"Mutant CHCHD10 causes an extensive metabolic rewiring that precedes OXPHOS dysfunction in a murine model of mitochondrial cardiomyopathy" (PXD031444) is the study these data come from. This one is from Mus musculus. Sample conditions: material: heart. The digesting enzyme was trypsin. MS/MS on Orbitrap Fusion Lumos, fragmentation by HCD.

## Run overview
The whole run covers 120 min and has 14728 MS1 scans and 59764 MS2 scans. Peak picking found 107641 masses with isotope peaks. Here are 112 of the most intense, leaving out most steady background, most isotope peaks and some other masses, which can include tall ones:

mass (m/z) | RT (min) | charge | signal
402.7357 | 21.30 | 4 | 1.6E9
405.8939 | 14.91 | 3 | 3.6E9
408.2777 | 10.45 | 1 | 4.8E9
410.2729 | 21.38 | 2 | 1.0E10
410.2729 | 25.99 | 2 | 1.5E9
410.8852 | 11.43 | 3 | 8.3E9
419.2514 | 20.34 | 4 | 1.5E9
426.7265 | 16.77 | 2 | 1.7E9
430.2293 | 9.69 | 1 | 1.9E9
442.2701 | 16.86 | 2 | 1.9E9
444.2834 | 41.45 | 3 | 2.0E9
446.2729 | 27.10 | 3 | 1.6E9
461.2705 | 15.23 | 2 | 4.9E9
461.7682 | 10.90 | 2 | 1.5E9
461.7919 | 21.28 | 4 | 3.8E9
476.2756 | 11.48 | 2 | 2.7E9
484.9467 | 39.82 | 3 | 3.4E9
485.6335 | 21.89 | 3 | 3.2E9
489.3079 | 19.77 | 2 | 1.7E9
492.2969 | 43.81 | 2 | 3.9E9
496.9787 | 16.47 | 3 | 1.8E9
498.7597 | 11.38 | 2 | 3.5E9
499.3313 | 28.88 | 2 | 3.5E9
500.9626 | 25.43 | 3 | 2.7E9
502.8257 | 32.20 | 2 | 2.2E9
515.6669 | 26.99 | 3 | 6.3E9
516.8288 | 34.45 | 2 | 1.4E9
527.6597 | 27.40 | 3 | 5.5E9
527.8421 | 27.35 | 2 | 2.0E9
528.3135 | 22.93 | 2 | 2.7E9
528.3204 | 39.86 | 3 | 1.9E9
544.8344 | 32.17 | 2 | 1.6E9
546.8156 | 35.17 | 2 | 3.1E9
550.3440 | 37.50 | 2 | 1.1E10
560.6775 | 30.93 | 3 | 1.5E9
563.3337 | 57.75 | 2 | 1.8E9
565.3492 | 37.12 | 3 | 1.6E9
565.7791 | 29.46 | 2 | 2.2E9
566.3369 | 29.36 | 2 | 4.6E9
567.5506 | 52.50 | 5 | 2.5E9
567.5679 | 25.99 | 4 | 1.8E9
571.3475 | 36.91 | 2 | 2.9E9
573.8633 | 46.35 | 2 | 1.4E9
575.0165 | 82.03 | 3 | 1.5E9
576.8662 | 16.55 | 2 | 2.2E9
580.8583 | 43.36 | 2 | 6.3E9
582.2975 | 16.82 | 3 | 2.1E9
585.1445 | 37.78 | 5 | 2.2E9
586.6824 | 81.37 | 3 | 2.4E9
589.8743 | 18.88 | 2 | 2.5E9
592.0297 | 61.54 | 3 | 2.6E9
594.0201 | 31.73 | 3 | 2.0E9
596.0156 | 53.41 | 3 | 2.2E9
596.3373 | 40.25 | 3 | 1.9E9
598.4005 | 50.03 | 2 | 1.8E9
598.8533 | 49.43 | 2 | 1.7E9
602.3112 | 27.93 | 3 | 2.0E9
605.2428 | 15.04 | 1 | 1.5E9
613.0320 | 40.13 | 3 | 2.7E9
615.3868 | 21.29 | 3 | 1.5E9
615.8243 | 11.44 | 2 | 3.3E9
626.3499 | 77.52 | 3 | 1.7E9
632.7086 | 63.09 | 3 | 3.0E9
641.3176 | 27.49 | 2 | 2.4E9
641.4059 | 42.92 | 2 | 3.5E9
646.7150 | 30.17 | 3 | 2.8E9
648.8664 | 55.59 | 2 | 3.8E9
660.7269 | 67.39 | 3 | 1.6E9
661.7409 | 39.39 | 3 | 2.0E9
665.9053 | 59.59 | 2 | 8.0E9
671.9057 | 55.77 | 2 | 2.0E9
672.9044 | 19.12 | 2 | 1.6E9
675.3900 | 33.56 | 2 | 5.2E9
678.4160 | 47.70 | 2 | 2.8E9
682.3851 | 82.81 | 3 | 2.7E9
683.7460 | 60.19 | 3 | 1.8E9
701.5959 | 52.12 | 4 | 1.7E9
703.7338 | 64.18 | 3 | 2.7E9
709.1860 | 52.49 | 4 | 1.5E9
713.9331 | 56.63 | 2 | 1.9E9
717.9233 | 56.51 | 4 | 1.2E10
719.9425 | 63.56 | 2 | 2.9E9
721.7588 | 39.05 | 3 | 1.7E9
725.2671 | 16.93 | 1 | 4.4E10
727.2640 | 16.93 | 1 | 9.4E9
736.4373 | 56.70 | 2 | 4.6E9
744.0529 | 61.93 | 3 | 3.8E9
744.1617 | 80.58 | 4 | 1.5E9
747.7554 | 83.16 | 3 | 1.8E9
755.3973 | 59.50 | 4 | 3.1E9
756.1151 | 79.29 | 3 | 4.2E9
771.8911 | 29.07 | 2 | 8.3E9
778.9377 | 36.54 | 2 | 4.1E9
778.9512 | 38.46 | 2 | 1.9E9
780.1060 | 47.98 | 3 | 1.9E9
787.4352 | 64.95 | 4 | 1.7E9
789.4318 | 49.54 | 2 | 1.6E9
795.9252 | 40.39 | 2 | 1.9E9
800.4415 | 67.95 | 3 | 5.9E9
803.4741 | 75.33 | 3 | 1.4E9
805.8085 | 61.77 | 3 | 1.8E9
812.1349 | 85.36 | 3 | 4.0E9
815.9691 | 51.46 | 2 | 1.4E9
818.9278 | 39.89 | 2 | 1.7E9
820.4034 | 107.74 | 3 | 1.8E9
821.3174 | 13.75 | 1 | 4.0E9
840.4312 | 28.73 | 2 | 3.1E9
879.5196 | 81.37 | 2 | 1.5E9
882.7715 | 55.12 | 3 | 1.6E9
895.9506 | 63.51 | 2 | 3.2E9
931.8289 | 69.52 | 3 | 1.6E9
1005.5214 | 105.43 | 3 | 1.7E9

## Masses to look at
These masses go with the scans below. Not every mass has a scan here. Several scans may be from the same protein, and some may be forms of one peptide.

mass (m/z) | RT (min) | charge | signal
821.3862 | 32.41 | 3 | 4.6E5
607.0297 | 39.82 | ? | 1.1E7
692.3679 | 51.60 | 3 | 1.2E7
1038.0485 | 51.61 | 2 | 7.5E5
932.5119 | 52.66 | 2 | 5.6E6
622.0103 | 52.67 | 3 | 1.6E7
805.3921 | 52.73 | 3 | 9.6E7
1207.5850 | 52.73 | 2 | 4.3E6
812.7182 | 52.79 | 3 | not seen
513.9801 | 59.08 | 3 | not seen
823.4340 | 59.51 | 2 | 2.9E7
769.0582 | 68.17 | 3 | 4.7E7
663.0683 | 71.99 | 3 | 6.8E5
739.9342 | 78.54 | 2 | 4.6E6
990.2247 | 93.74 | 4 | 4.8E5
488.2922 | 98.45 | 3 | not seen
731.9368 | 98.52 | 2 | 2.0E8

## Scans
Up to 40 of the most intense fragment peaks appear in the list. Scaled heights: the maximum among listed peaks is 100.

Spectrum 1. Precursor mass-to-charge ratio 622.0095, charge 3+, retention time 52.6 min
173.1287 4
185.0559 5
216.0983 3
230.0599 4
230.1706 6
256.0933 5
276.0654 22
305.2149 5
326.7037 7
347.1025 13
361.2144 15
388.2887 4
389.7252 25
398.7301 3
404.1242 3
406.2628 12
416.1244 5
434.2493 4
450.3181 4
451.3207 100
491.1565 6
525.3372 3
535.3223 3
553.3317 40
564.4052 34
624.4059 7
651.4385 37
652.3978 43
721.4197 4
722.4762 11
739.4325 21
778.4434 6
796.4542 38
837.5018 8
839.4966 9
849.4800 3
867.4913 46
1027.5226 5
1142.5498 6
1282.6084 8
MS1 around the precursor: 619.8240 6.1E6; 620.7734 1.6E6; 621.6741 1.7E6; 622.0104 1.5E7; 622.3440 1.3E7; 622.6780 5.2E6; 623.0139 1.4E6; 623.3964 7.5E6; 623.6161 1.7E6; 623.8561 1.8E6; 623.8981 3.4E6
Peptide candidates:
1. (tmtpro)-TFVSGAC(cam)DASIK(tmtpro) [secure, 99%]
From: Guanine nucleotide-binding protein G(I)/G(S)/G(T) subunit beta-2 (Gnb2, P62880)
Assignments: int SGA = 216.0983 | int C(cam)D = 276.0654 | whole tag = 305.2149 | int AC(cam)D = 347.1025 | int GAC(cam)D = 404.1242 | b1 = 406.2628 | y1 = 451.3207 | a2 = 525.3372 | b2-H2O = 535.3223 | b2 = 553.3317 | y2 = 564.4052 | a3 = 624.4059 | y3 = 651.4385 | b3 = 652.3978 | b4-H2O = 721.4197 | y4 = 722.4762 | b4 = 739.4325 | b5-H2O = 778.4434 | b5 = 796.4542 | y5 = 837.5018 | a6 = 839.4966 | b6-H2O = 849.4800 | b6 = 867.4913 | b7 = 1027.5226 | b8 = 1142.5498 | b10-H2O = 1282.6084

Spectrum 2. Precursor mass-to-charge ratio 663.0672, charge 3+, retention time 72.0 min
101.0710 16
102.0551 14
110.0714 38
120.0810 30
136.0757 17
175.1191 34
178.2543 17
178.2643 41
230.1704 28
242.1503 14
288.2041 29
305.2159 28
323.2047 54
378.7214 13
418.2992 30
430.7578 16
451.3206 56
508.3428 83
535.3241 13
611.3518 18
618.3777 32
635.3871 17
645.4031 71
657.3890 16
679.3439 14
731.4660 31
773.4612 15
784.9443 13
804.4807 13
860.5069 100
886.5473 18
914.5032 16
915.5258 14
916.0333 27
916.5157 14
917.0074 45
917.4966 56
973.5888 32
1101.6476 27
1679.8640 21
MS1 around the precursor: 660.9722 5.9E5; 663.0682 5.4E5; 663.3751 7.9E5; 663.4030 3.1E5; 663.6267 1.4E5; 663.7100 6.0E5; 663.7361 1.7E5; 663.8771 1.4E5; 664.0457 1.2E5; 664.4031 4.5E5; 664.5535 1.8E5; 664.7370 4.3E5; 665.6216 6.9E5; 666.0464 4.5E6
Peptide candidates:
1. (tmtpro)-IAELELQLQHGK(tmtpro) [secure, 99%]
From: Focadhesin (Focad, A2AKG8)
Assignments: imm(Q) = 101.0710 | imm(E) = 102.0551 | imm(H) = 110.0714 | int LQ = 242.1503 | whole tag = 305.2159 | y3++ = 323.2047 | y4-NH3++ = 378.7214 | b1 = 418.2992 | y1 = 451.3206 | y2 = 508.3428 | b3 = 618.3777 | y3 = 645.4031 | precursor-NH3+++ = 657.3890 | b4 = 731.4660 | y4 = 773.4612 | b5 = 860.5069 | y5 = 886.5473 | b6 = 973.5888 | b7 = 1101.6476

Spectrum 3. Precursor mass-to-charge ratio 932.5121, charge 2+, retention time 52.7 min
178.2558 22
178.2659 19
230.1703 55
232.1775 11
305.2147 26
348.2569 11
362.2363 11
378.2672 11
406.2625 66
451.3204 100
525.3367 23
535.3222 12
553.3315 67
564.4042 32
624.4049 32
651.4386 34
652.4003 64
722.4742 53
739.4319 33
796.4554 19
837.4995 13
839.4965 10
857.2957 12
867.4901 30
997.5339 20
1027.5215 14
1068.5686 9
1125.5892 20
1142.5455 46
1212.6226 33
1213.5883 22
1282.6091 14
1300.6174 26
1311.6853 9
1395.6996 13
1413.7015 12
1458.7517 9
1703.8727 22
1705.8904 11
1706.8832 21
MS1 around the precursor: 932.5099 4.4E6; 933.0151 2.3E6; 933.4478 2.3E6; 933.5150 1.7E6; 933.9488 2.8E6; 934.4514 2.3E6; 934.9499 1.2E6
The same neutral mass as scan 1, at another charge and at about the same time. Recurring here: that scan's b6, b7, b8, y1, y2, y3, y4 and y5.
Peptide candidates:
1. (tmtpro)-TFVSGAC(cam)DASIK(tmtpro) [secure, 99%]
From: Guanine nucleotide-binding protein G(I)/G(S)/G(T) subunit beta-2 (Gnb2, P62880)
Assignments: whole tag = 305.2147 | a1 = 378.2672 | b1 = 406.2625 | y1 = 451.3204 | a2 = 525.3367 | b2-H2O = 535.3222 | b2 = 553.3315 | y2 = 564.4042 | a3 = 624.4049 | y3 = 651.4386 | b3 = 652.4003 | y4 = 722.4742 | b4 = 739.4319 | b5 = 796.4554 | y5 = 837.4995 | a6 = 839.4965 | b6 = 867.4901 | y6 = 997.5339 | b7 = 1027.5215 | y7 = 1068.5686 | y8 = 1125.5892 | b8 = 1142.5455 | y9 = 1212.6226 | b9 = 1213.5883 | b10-H2O = 1282.6091 | b10 = 1300.6174 | y10 = 1311.6853 | b11-H2O = 1395.6996 | b11 = 1413.7015 | y11 = 1458.7517

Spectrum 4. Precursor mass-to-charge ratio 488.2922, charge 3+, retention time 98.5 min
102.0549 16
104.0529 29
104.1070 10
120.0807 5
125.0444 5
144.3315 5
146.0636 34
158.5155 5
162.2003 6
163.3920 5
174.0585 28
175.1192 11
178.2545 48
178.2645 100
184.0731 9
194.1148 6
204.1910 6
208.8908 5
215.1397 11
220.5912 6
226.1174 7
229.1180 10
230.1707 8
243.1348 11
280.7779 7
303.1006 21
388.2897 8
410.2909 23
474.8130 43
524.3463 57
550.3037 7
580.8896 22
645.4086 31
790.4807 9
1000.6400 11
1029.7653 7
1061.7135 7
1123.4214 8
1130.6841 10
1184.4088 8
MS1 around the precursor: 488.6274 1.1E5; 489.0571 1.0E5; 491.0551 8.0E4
Peptide candidates:
1. (ac)-MELVEVLK(tmtpro)R [secure, 99%]
From: NADH dehydrogenase [ubiquinone] 1 alpha subcomplex subunit 12 (Ndufa12, Q7TMF3)
Assignments: imm(E) = 102.0549 | imm(M) = 104.0529 | a1 = 146.0636 | b1 = 174.0585 | y1 = 175.1192 | int EL-CO = 215.1397 | int VE = 229.1180 | int EL = 243.1348 | b2 = 303.1006 | y4++ = 410.2909 | y5++ = 474.8130 | y6++ = 524.3463 | y7++ = 580.8896 | y8++ = 645.4086

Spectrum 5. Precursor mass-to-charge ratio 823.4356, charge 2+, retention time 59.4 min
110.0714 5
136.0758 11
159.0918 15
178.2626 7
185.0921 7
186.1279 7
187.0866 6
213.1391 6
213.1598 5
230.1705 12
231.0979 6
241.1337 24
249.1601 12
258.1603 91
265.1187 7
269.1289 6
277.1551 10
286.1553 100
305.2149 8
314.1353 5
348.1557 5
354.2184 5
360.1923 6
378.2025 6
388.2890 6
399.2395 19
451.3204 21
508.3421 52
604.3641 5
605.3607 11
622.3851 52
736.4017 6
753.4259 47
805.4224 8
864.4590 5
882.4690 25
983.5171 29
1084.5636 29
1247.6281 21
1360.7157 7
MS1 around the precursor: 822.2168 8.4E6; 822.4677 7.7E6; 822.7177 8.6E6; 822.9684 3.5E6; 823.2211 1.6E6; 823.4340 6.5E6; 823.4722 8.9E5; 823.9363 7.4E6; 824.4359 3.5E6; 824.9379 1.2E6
Peptide candidates:
1. WVIYTTEMNGK(tmtpro) [secure, 99%]
From: NADH dehydrogenase [ubiquinone] 1 alpha subcomplex subunit 12 (Ndufa12, Q7TMF3)
Assignments: imm(Y) = 136.0758 | imm(W) = 159.0918 | int VI = 213.1598 | int TE = 231.0979 | int IY-CO = 249.1601 | a2 = 258.1603 | int YT = 265.1187 | int IY = 277.1551 | b2 = 286.1553 | whole tag = 305.2149 | int IYT-H2O = 360.1923 | int IYT = 378.2025 | b3 = 399.2395 | y1 = 451.3204 | y2 = 508.3421 | y3-NH3 = 605.3607 | y3 = 622.3851 | y4-NH3 = 736.4017 | y4 = 753.4259 | y5-H2O = 864.4590 | y5 = 882.4690 | y6 = 983.5171 | y7 = 1084.5636 | y8 = 1247.6281 | y9 = 1360.7157

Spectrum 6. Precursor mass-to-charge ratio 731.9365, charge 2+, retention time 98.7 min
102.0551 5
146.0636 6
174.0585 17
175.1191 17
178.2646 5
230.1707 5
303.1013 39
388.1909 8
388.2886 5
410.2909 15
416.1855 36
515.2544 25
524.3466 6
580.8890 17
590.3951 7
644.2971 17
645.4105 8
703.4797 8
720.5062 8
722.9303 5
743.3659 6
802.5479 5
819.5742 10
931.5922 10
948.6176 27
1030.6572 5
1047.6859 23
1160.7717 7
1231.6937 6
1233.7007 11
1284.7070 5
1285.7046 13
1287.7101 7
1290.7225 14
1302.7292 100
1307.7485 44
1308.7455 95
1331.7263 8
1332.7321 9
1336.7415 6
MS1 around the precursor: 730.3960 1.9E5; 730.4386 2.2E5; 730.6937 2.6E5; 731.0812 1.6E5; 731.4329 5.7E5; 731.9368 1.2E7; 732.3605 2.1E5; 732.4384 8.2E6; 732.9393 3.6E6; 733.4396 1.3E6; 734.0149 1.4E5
The same neutral mass as scan 4, at another charge and at about the same time. The peaks in common include scan 4's b1, b2, y1, y4++, y6++, y7++ and y8++.
Peptide candidates:
1. (ac)-MELVEVLK(tmtpro)R [secure, 99%]
From: NADH dehydrogenase [ubiquinone] 1 alpha subcomplex subunit 12 (Ndufa12, Q7TMF3)
Assignments: imm(E) = 102.0551 | a1 = 146.0636 | b1 = 174.0585 | y1 = 175.1191 | b2 = 303.1013 | a3 = 388.1909 | y4++ = 410.2909 | b3 = 416.1855 | b4 = 515.2544 | y6++ = 524.3466 | y7++ = 580.8890 | y2-NH3 = 590.3951 | b5 = 644.2971 | y8++ = 645.4105 | y3-NH3 = 703.4797 | y3 = 720.5062 | precursor-H2O++ = 722.9303 | b6 = 743.3659 | y4-NH3 = 802.5479 | y4 = 819.5742 | y5-NH3 = 931.5922 | y5 = 948.6176 | y6-NH3 = 1030.6572 | y6 = 1047.6859 | y7 = 1160.7717

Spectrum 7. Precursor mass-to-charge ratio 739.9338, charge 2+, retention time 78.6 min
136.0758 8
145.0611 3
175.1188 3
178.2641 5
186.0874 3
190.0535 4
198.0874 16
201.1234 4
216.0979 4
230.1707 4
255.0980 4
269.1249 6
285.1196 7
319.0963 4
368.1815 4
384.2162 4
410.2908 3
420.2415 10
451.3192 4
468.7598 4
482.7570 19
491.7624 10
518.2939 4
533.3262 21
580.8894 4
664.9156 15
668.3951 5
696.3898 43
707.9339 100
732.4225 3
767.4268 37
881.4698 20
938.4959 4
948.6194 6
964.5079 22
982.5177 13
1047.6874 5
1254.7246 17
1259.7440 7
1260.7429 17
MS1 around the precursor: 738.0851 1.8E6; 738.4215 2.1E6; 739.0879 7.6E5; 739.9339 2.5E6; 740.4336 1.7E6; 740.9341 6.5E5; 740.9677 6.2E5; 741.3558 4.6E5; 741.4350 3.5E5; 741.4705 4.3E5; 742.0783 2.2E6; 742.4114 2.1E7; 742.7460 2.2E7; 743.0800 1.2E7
Relative to scan 6, this peptide measures about 15.99 Da heavier. The peaks in common include scan 6's y1, y4++, y5, y6 and y7++. Moved by the same mass: that scan's b1 to 190.0535, b2 to 319.0963.
Peptide candidates:
1. (ac)-M(ox)ELVEVLK(tmtpro)R [probable, 90%]
From: NADH dehydrogenase [ubiquinone] 1 alpha subcomplex subunit 12 (Ndufa12, Q7TMF3)
Assignments: y1 = 175.1188 | b1 = 190.0535 | b2-CH4SO = 255.0980 | b2 = 319.0963 | b3-CH4SO = 368.1815 | y4++ = 410.2908 | y7++ = 580.8894 | precursor-CH4SO++ = 707.9339 | y5 = 948.6194 | y6 = 1047.6874

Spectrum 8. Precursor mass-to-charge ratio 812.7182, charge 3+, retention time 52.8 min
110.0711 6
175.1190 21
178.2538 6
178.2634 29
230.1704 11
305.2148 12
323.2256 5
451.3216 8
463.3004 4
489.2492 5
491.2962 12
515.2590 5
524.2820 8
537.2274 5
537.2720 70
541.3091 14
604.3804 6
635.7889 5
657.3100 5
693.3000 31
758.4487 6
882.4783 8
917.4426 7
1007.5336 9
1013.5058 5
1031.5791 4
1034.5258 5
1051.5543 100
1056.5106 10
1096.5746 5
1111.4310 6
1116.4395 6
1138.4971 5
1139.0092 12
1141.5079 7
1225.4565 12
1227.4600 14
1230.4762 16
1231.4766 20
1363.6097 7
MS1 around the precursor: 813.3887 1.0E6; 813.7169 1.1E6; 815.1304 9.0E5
Peptide candidates:
1. (tmtpro)-WLHC(cam)MTDDPPTTNPPTAR with a sodium ion in place of a proton (+21.982 Da) (unlocalised) [uncertain, 40%]
From: NADH dehydrogenase [ubiquinone] 1 alpha subcomplex subunit 12 (Ndufa12, Q7TMF3), if the peptide is right
Assignments: imm(H) = 110.0711 | y1 = 175.1190 | whole tag = 305.2148 | a1 = 463.3004 | b1 = 491.2962 | y5-NH3 = 524.2820 | y5 = 541.3091 | b2 = 604.3804 | b7++ = 635.7889 | b8++ = 693.3000 | y10-NH3 = 1034.5258 | y10 = 1051.5543

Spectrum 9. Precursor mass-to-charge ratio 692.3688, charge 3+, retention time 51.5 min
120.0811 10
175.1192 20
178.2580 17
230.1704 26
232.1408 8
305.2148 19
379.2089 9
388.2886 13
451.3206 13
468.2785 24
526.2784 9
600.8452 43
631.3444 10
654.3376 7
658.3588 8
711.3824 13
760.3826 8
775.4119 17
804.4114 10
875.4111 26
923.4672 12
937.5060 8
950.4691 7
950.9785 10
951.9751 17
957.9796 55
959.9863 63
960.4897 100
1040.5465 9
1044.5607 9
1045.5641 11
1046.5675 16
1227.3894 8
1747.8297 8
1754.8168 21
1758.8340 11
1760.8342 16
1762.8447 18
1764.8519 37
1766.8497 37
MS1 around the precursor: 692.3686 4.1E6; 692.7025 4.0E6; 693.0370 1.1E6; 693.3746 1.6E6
Peptide candidates:
1. (tmtpro)-YYEDNK(tmtpro)QFFGR [secure, 99%]
From: NADH dehydrogenase [ubiquinone] 1 alpha subcomplex subunit 12 (Ndufa12, Q7TMF3)
Assignments: imm(F) = 120.0811 | y1 = 175.1192 | y2 = 232.1408 | whole tag = 305.2148 | y3 = 379.2089 | b1 = 468.2785 | y4 = 526.2784 | y7++ = 600.8452 | b2 = 631.3444 | y5 = 654.3376 | y8++ = 658.3588 | b6++ = 711.3824 | b3 = 760.3826 | b7++ = 775.4119 | y10++ = 804.4114 | b4 = 875.4111

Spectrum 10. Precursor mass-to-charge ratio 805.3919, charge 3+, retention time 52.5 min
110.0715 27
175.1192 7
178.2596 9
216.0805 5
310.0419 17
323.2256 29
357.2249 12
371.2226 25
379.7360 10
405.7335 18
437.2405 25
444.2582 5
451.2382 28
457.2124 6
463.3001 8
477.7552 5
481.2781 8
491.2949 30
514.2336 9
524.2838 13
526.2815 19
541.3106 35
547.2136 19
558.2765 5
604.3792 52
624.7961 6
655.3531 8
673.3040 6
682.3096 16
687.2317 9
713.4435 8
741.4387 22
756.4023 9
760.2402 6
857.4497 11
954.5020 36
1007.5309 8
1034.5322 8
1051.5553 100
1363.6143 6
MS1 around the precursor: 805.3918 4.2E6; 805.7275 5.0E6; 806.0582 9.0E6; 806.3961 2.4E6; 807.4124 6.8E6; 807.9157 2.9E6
Peptide candidates:
1. (tmtpro)-WLHC(cam)MTDDPPTTNPPTAR [secure, 99%]
From: NADH dehydrogenase [ubiquinone] 1 alpha subcomplex subunit 12 (Ndufa12, Q7TMF3)
Assignments: imm(H) = 110.0715 | y1 = 175.1192 | b3++ = 371.2226 | y4 = 444.2582 | b4++ = 451.2382 | a1 = 463.3001 | y9++ = 477.7552 | b1 = 491.2949 | y5-NH3 = 524.2838 | y10++ = 526.2815 | y5 = 541.3106 | b6-H2O++ = 558.2765 | b2 = 604.3792 | b7++ = 624.7961 | y6 = 655.3531 | b8-H2O++ = 673.3040 | b8++ = 682.3096 | a3 = 713.4435 | b3 = 741.4387 | y7 = 756.4023 | y8 = 857.4497 | y9 = 954.5020 | y10-NH3 = 1034.5322 | y10 = 1051.5553 | b8 = 1363.6143

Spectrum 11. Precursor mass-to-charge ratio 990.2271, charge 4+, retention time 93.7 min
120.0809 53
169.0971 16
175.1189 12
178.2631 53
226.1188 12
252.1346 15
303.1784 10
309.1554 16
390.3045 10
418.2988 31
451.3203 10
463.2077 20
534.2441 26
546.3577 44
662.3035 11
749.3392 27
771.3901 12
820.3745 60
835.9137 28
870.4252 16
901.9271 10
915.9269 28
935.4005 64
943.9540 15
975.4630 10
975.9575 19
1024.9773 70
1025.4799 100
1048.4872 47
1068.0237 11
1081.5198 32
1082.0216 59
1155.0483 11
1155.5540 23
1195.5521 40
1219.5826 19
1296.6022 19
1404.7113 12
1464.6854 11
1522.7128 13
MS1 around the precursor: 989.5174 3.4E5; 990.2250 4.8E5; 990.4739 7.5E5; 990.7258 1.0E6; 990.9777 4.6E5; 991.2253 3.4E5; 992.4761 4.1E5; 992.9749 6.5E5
Peptide candidates:
1. (tmtpro)-LQPTGSQC(cam)VEHEC(cam)FALFQGPATFLDASQAC(cam)QR [secure, 99%]
From: Thrombomodulin (Thbd, P15306)
Assignments: imm(F) = 120.0809 | int PA = 169.0971 | y1 = 175.1189 | int QP = 226.1188 | y2 = 303.1784 | a1 = 390.3045 | b1 = 418.2988 | y3 = 463.2077 | y4 = 534.2441 | b2 = 546.3577 | y5 = 662.3035 | y6 = 749.3392 | b11++ = 771.3901 | y7 = 820.3745 | b12++ = 835.9137 | b13++ = 915.9269 | y8 = 935.4005 | b15++ = 1024.9773 | b15++ iso1 = 1025.4799 | y9 = 1048.4872 | b16++ = 1081.5198 | b16++ iso1 = 1082.0216 | b17++ = 1155.0483 | b17++ iso1 = 1155.5540 | y10 = 1195.5521 | y11 = 1296.6022 | b10 = 1404.7113 | y13 = 1464.6854

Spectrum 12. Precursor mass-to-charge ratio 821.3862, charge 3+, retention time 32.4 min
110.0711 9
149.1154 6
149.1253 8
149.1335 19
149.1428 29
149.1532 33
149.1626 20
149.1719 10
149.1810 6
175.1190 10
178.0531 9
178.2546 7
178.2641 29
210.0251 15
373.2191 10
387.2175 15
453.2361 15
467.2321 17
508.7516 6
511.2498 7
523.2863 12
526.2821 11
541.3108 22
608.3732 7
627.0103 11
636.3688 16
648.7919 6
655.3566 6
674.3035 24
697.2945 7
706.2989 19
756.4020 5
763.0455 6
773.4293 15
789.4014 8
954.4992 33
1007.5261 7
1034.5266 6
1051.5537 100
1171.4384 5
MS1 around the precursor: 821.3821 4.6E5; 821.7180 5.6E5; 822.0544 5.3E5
Relative to scan 10, the neutral mass is about 47.98 Da heavier. The peaks in common include that scan's y1, y5, y6, y7, y9, y10 and y10++. Moved by the same mass, divided by the ion's charge: that scan's b7++ to 648.7919, b8++ to 706.2989.
Peptide candidates:
1. (tmtpro)-W(diox)LHC(cam)M(ox)TDDPPTTNPPTAR [probable, 90%]
From: NADH dehydrogenase [ubiquinone] 1 alpha subcomplex subunit 12 (Ndufa12, Q7TMF3)
Assignments: imm(H) = 110.0711 | y1 = 175.1190 | b3++ = 387.2175 | b4++ = 467.2321 | int PPTTN = 511.2498 | b1 = 523.2863 | y10++ = 526.2821 | y5 = 541.3108 | a2 = 608.3732 | b2 = 636.3688 | b7++ = 648.7919 | y6 = 655.3566 | b8-H2O++ = 697.2945 | b8++ = 706.2989 | y7 = 756.4020 | b3 = 773.4293 | y9 = 954.4992 | y10-NH3 = 1034.5266 | y10 = 1051.5537

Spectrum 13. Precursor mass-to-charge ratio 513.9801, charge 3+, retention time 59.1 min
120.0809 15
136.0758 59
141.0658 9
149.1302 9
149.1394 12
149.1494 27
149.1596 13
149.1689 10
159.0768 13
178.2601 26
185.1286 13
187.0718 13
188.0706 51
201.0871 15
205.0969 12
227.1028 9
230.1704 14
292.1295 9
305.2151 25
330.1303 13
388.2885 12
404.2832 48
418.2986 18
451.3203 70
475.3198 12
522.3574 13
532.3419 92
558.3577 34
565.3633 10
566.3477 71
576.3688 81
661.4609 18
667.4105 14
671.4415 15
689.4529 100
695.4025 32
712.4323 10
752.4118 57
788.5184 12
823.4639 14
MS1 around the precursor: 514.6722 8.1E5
Peptide candidates:
1. (tmtpro)-IGTLVGEDK(tmtpro) [secure, 99%]
From: NADH dehydrogenase [ubiquinone] 1 alpha subcomplex subunit 12 (Ndufa12, Q7TMF3)
Assignments: int GT-H2O = 141.0658 | int GT = 159.0768 | int GE = 187.0718 | whole tag = 305.2151 | b1 = 418.2986 | y1 = 451.3203 | b2 = 475.3198 | b3-H2O = 558.3577 | y2 = 566.3477 | b3 = 576.3688 | a4 = 661.4609 | b4-H2O = 671.4415 | b4 = 689.4529 | y4 = 752.4118 | b5 = 788.5184

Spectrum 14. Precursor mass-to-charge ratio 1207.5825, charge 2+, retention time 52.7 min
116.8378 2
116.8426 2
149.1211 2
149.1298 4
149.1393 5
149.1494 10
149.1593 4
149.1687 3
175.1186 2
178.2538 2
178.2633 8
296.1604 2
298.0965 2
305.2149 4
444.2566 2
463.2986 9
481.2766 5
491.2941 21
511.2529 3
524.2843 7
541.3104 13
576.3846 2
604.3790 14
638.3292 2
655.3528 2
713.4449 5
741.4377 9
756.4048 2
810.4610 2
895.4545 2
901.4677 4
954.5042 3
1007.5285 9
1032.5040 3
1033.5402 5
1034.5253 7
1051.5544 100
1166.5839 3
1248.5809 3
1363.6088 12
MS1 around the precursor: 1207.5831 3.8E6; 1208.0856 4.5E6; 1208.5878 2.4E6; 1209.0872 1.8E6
The same neutral mass as scan 10, at another charge and at about the same time. The peaks in common include scan 10's b8, y1, y4, y5, y6, y7, y9 and y10.
Peptide candidates:
1. (tmtpro)-WLHC(cam)MTDDPPTTNPPTAR [secure, 99%]
From: NADH dehydrogenase [ubiquinone] 1 alpha subcomplex subunit 12 (Ndufa12, Q7TMF3)
Assignments: y1 = 175.1186 | int PPT = 296.1604 | int HC(cam) = 298.0965 | whole tag = 305.2149 | y4 = 444.2566 | a1 = 463.2986 | b1 = 491.2941 | int PPTTN = 511.2529 | y5-NH3 = 524.2843 | y5 = 541.3104 | a2 = 576.3846 | b2 = 604.3790 | y6-NH3 = 638.3292 | y6 = 655.3528 | a3 = 713.4449 | b3 = 741.4377 | y7 = 756.4048 | b4 = 901.4677 | y9 = 954.5042 | b5 = 1032.5040 | y10-H2O = 1033.5402 | y10-NH3 = 1034.5253 | y10 = 1051.5544 | y11 = 1166.5839 | b7 = 1248.5809 | b8 = 1363.6088

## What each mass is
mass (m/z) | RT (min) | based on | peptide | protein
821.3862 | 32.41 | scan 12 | (tmtpro)-W(diox)LHC(cam)M(ox)TDDPPTTNPPTAR | Ndufa12
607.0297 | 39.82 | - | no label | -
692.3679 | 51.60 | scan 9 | (tmtpro)-YYEDNK(tmtpro)QFFGR | Ndufa12
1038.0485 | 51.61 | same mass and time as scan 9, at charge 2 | (tmtpro)-YYEDNK(tmtpro)QFFGR | Ndufa12
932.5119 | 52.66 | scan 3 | (tmtpro)-TFVSGAC(cam)DASIK(tmtpro) | Gnb2
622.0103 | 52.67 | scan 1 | (tmtpro)-TFVSGAC(cam)DASIK(tmtpro) | Gnb2
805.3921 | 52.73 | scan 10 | (tmtpro)-WLHC(cam)MTDDPPTTNPPTAR | Ndufa12
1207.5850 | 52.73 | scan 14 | (tmtpro)-WLHC(cam)MTDDPPTTNPPTAR | Ndufa12
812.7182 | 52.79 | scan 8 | (tmtpro)-WLHC(cam)MTDDPPTTNPPTAR, carrying a sodium ion in place of a proton (+21.982 Da) at an undetermined site (only a guess) | Ndufa12, if the peptide is right
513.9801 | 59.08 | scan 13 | (tmtpro)-IGTLVGEDK(tmtpro) | Ndufa12
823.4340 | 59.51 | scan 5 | WVIYTTEMNGK(tmtpro) | Ndufa12
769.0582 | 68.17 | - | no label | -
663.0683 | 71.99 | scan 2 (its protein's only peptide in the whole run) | (tmtpro)-IAELELQLQHGK(tmtpro) | Focad (rests on one peptide)
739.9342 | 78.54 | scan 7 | (ac)-M(ox)ELVEVLK(tmtpro)R | Ndufa12
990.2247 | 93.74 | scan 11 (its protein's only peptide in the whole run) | (tmtpro)-LQPTGSQC(cam)VEHEC(cam)FALFQGPATFLDASQAC(cam)QR | Thbd (rests on one peptide)
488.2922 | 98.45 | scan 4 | (ac)-MELVEVLK(tmtpro)R | Ndufa12
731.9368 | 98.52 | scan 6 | (ac)-MELVEVLK(tmtpro)R | Ndufa12

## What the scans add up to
- Scans 4, 5, 6, 7, 9, 10, 12, 13 and 14: 5 peptides of NADH dehydrogenase [ubiquinone] 1 alpha subcomplex subunit 12 (Ndufa12, Q7TMF3). These scans cover residues 1-9, 35-43, 48-58, 61-71 and 89-106 of its 145 residues. Scan 8 may belong here too.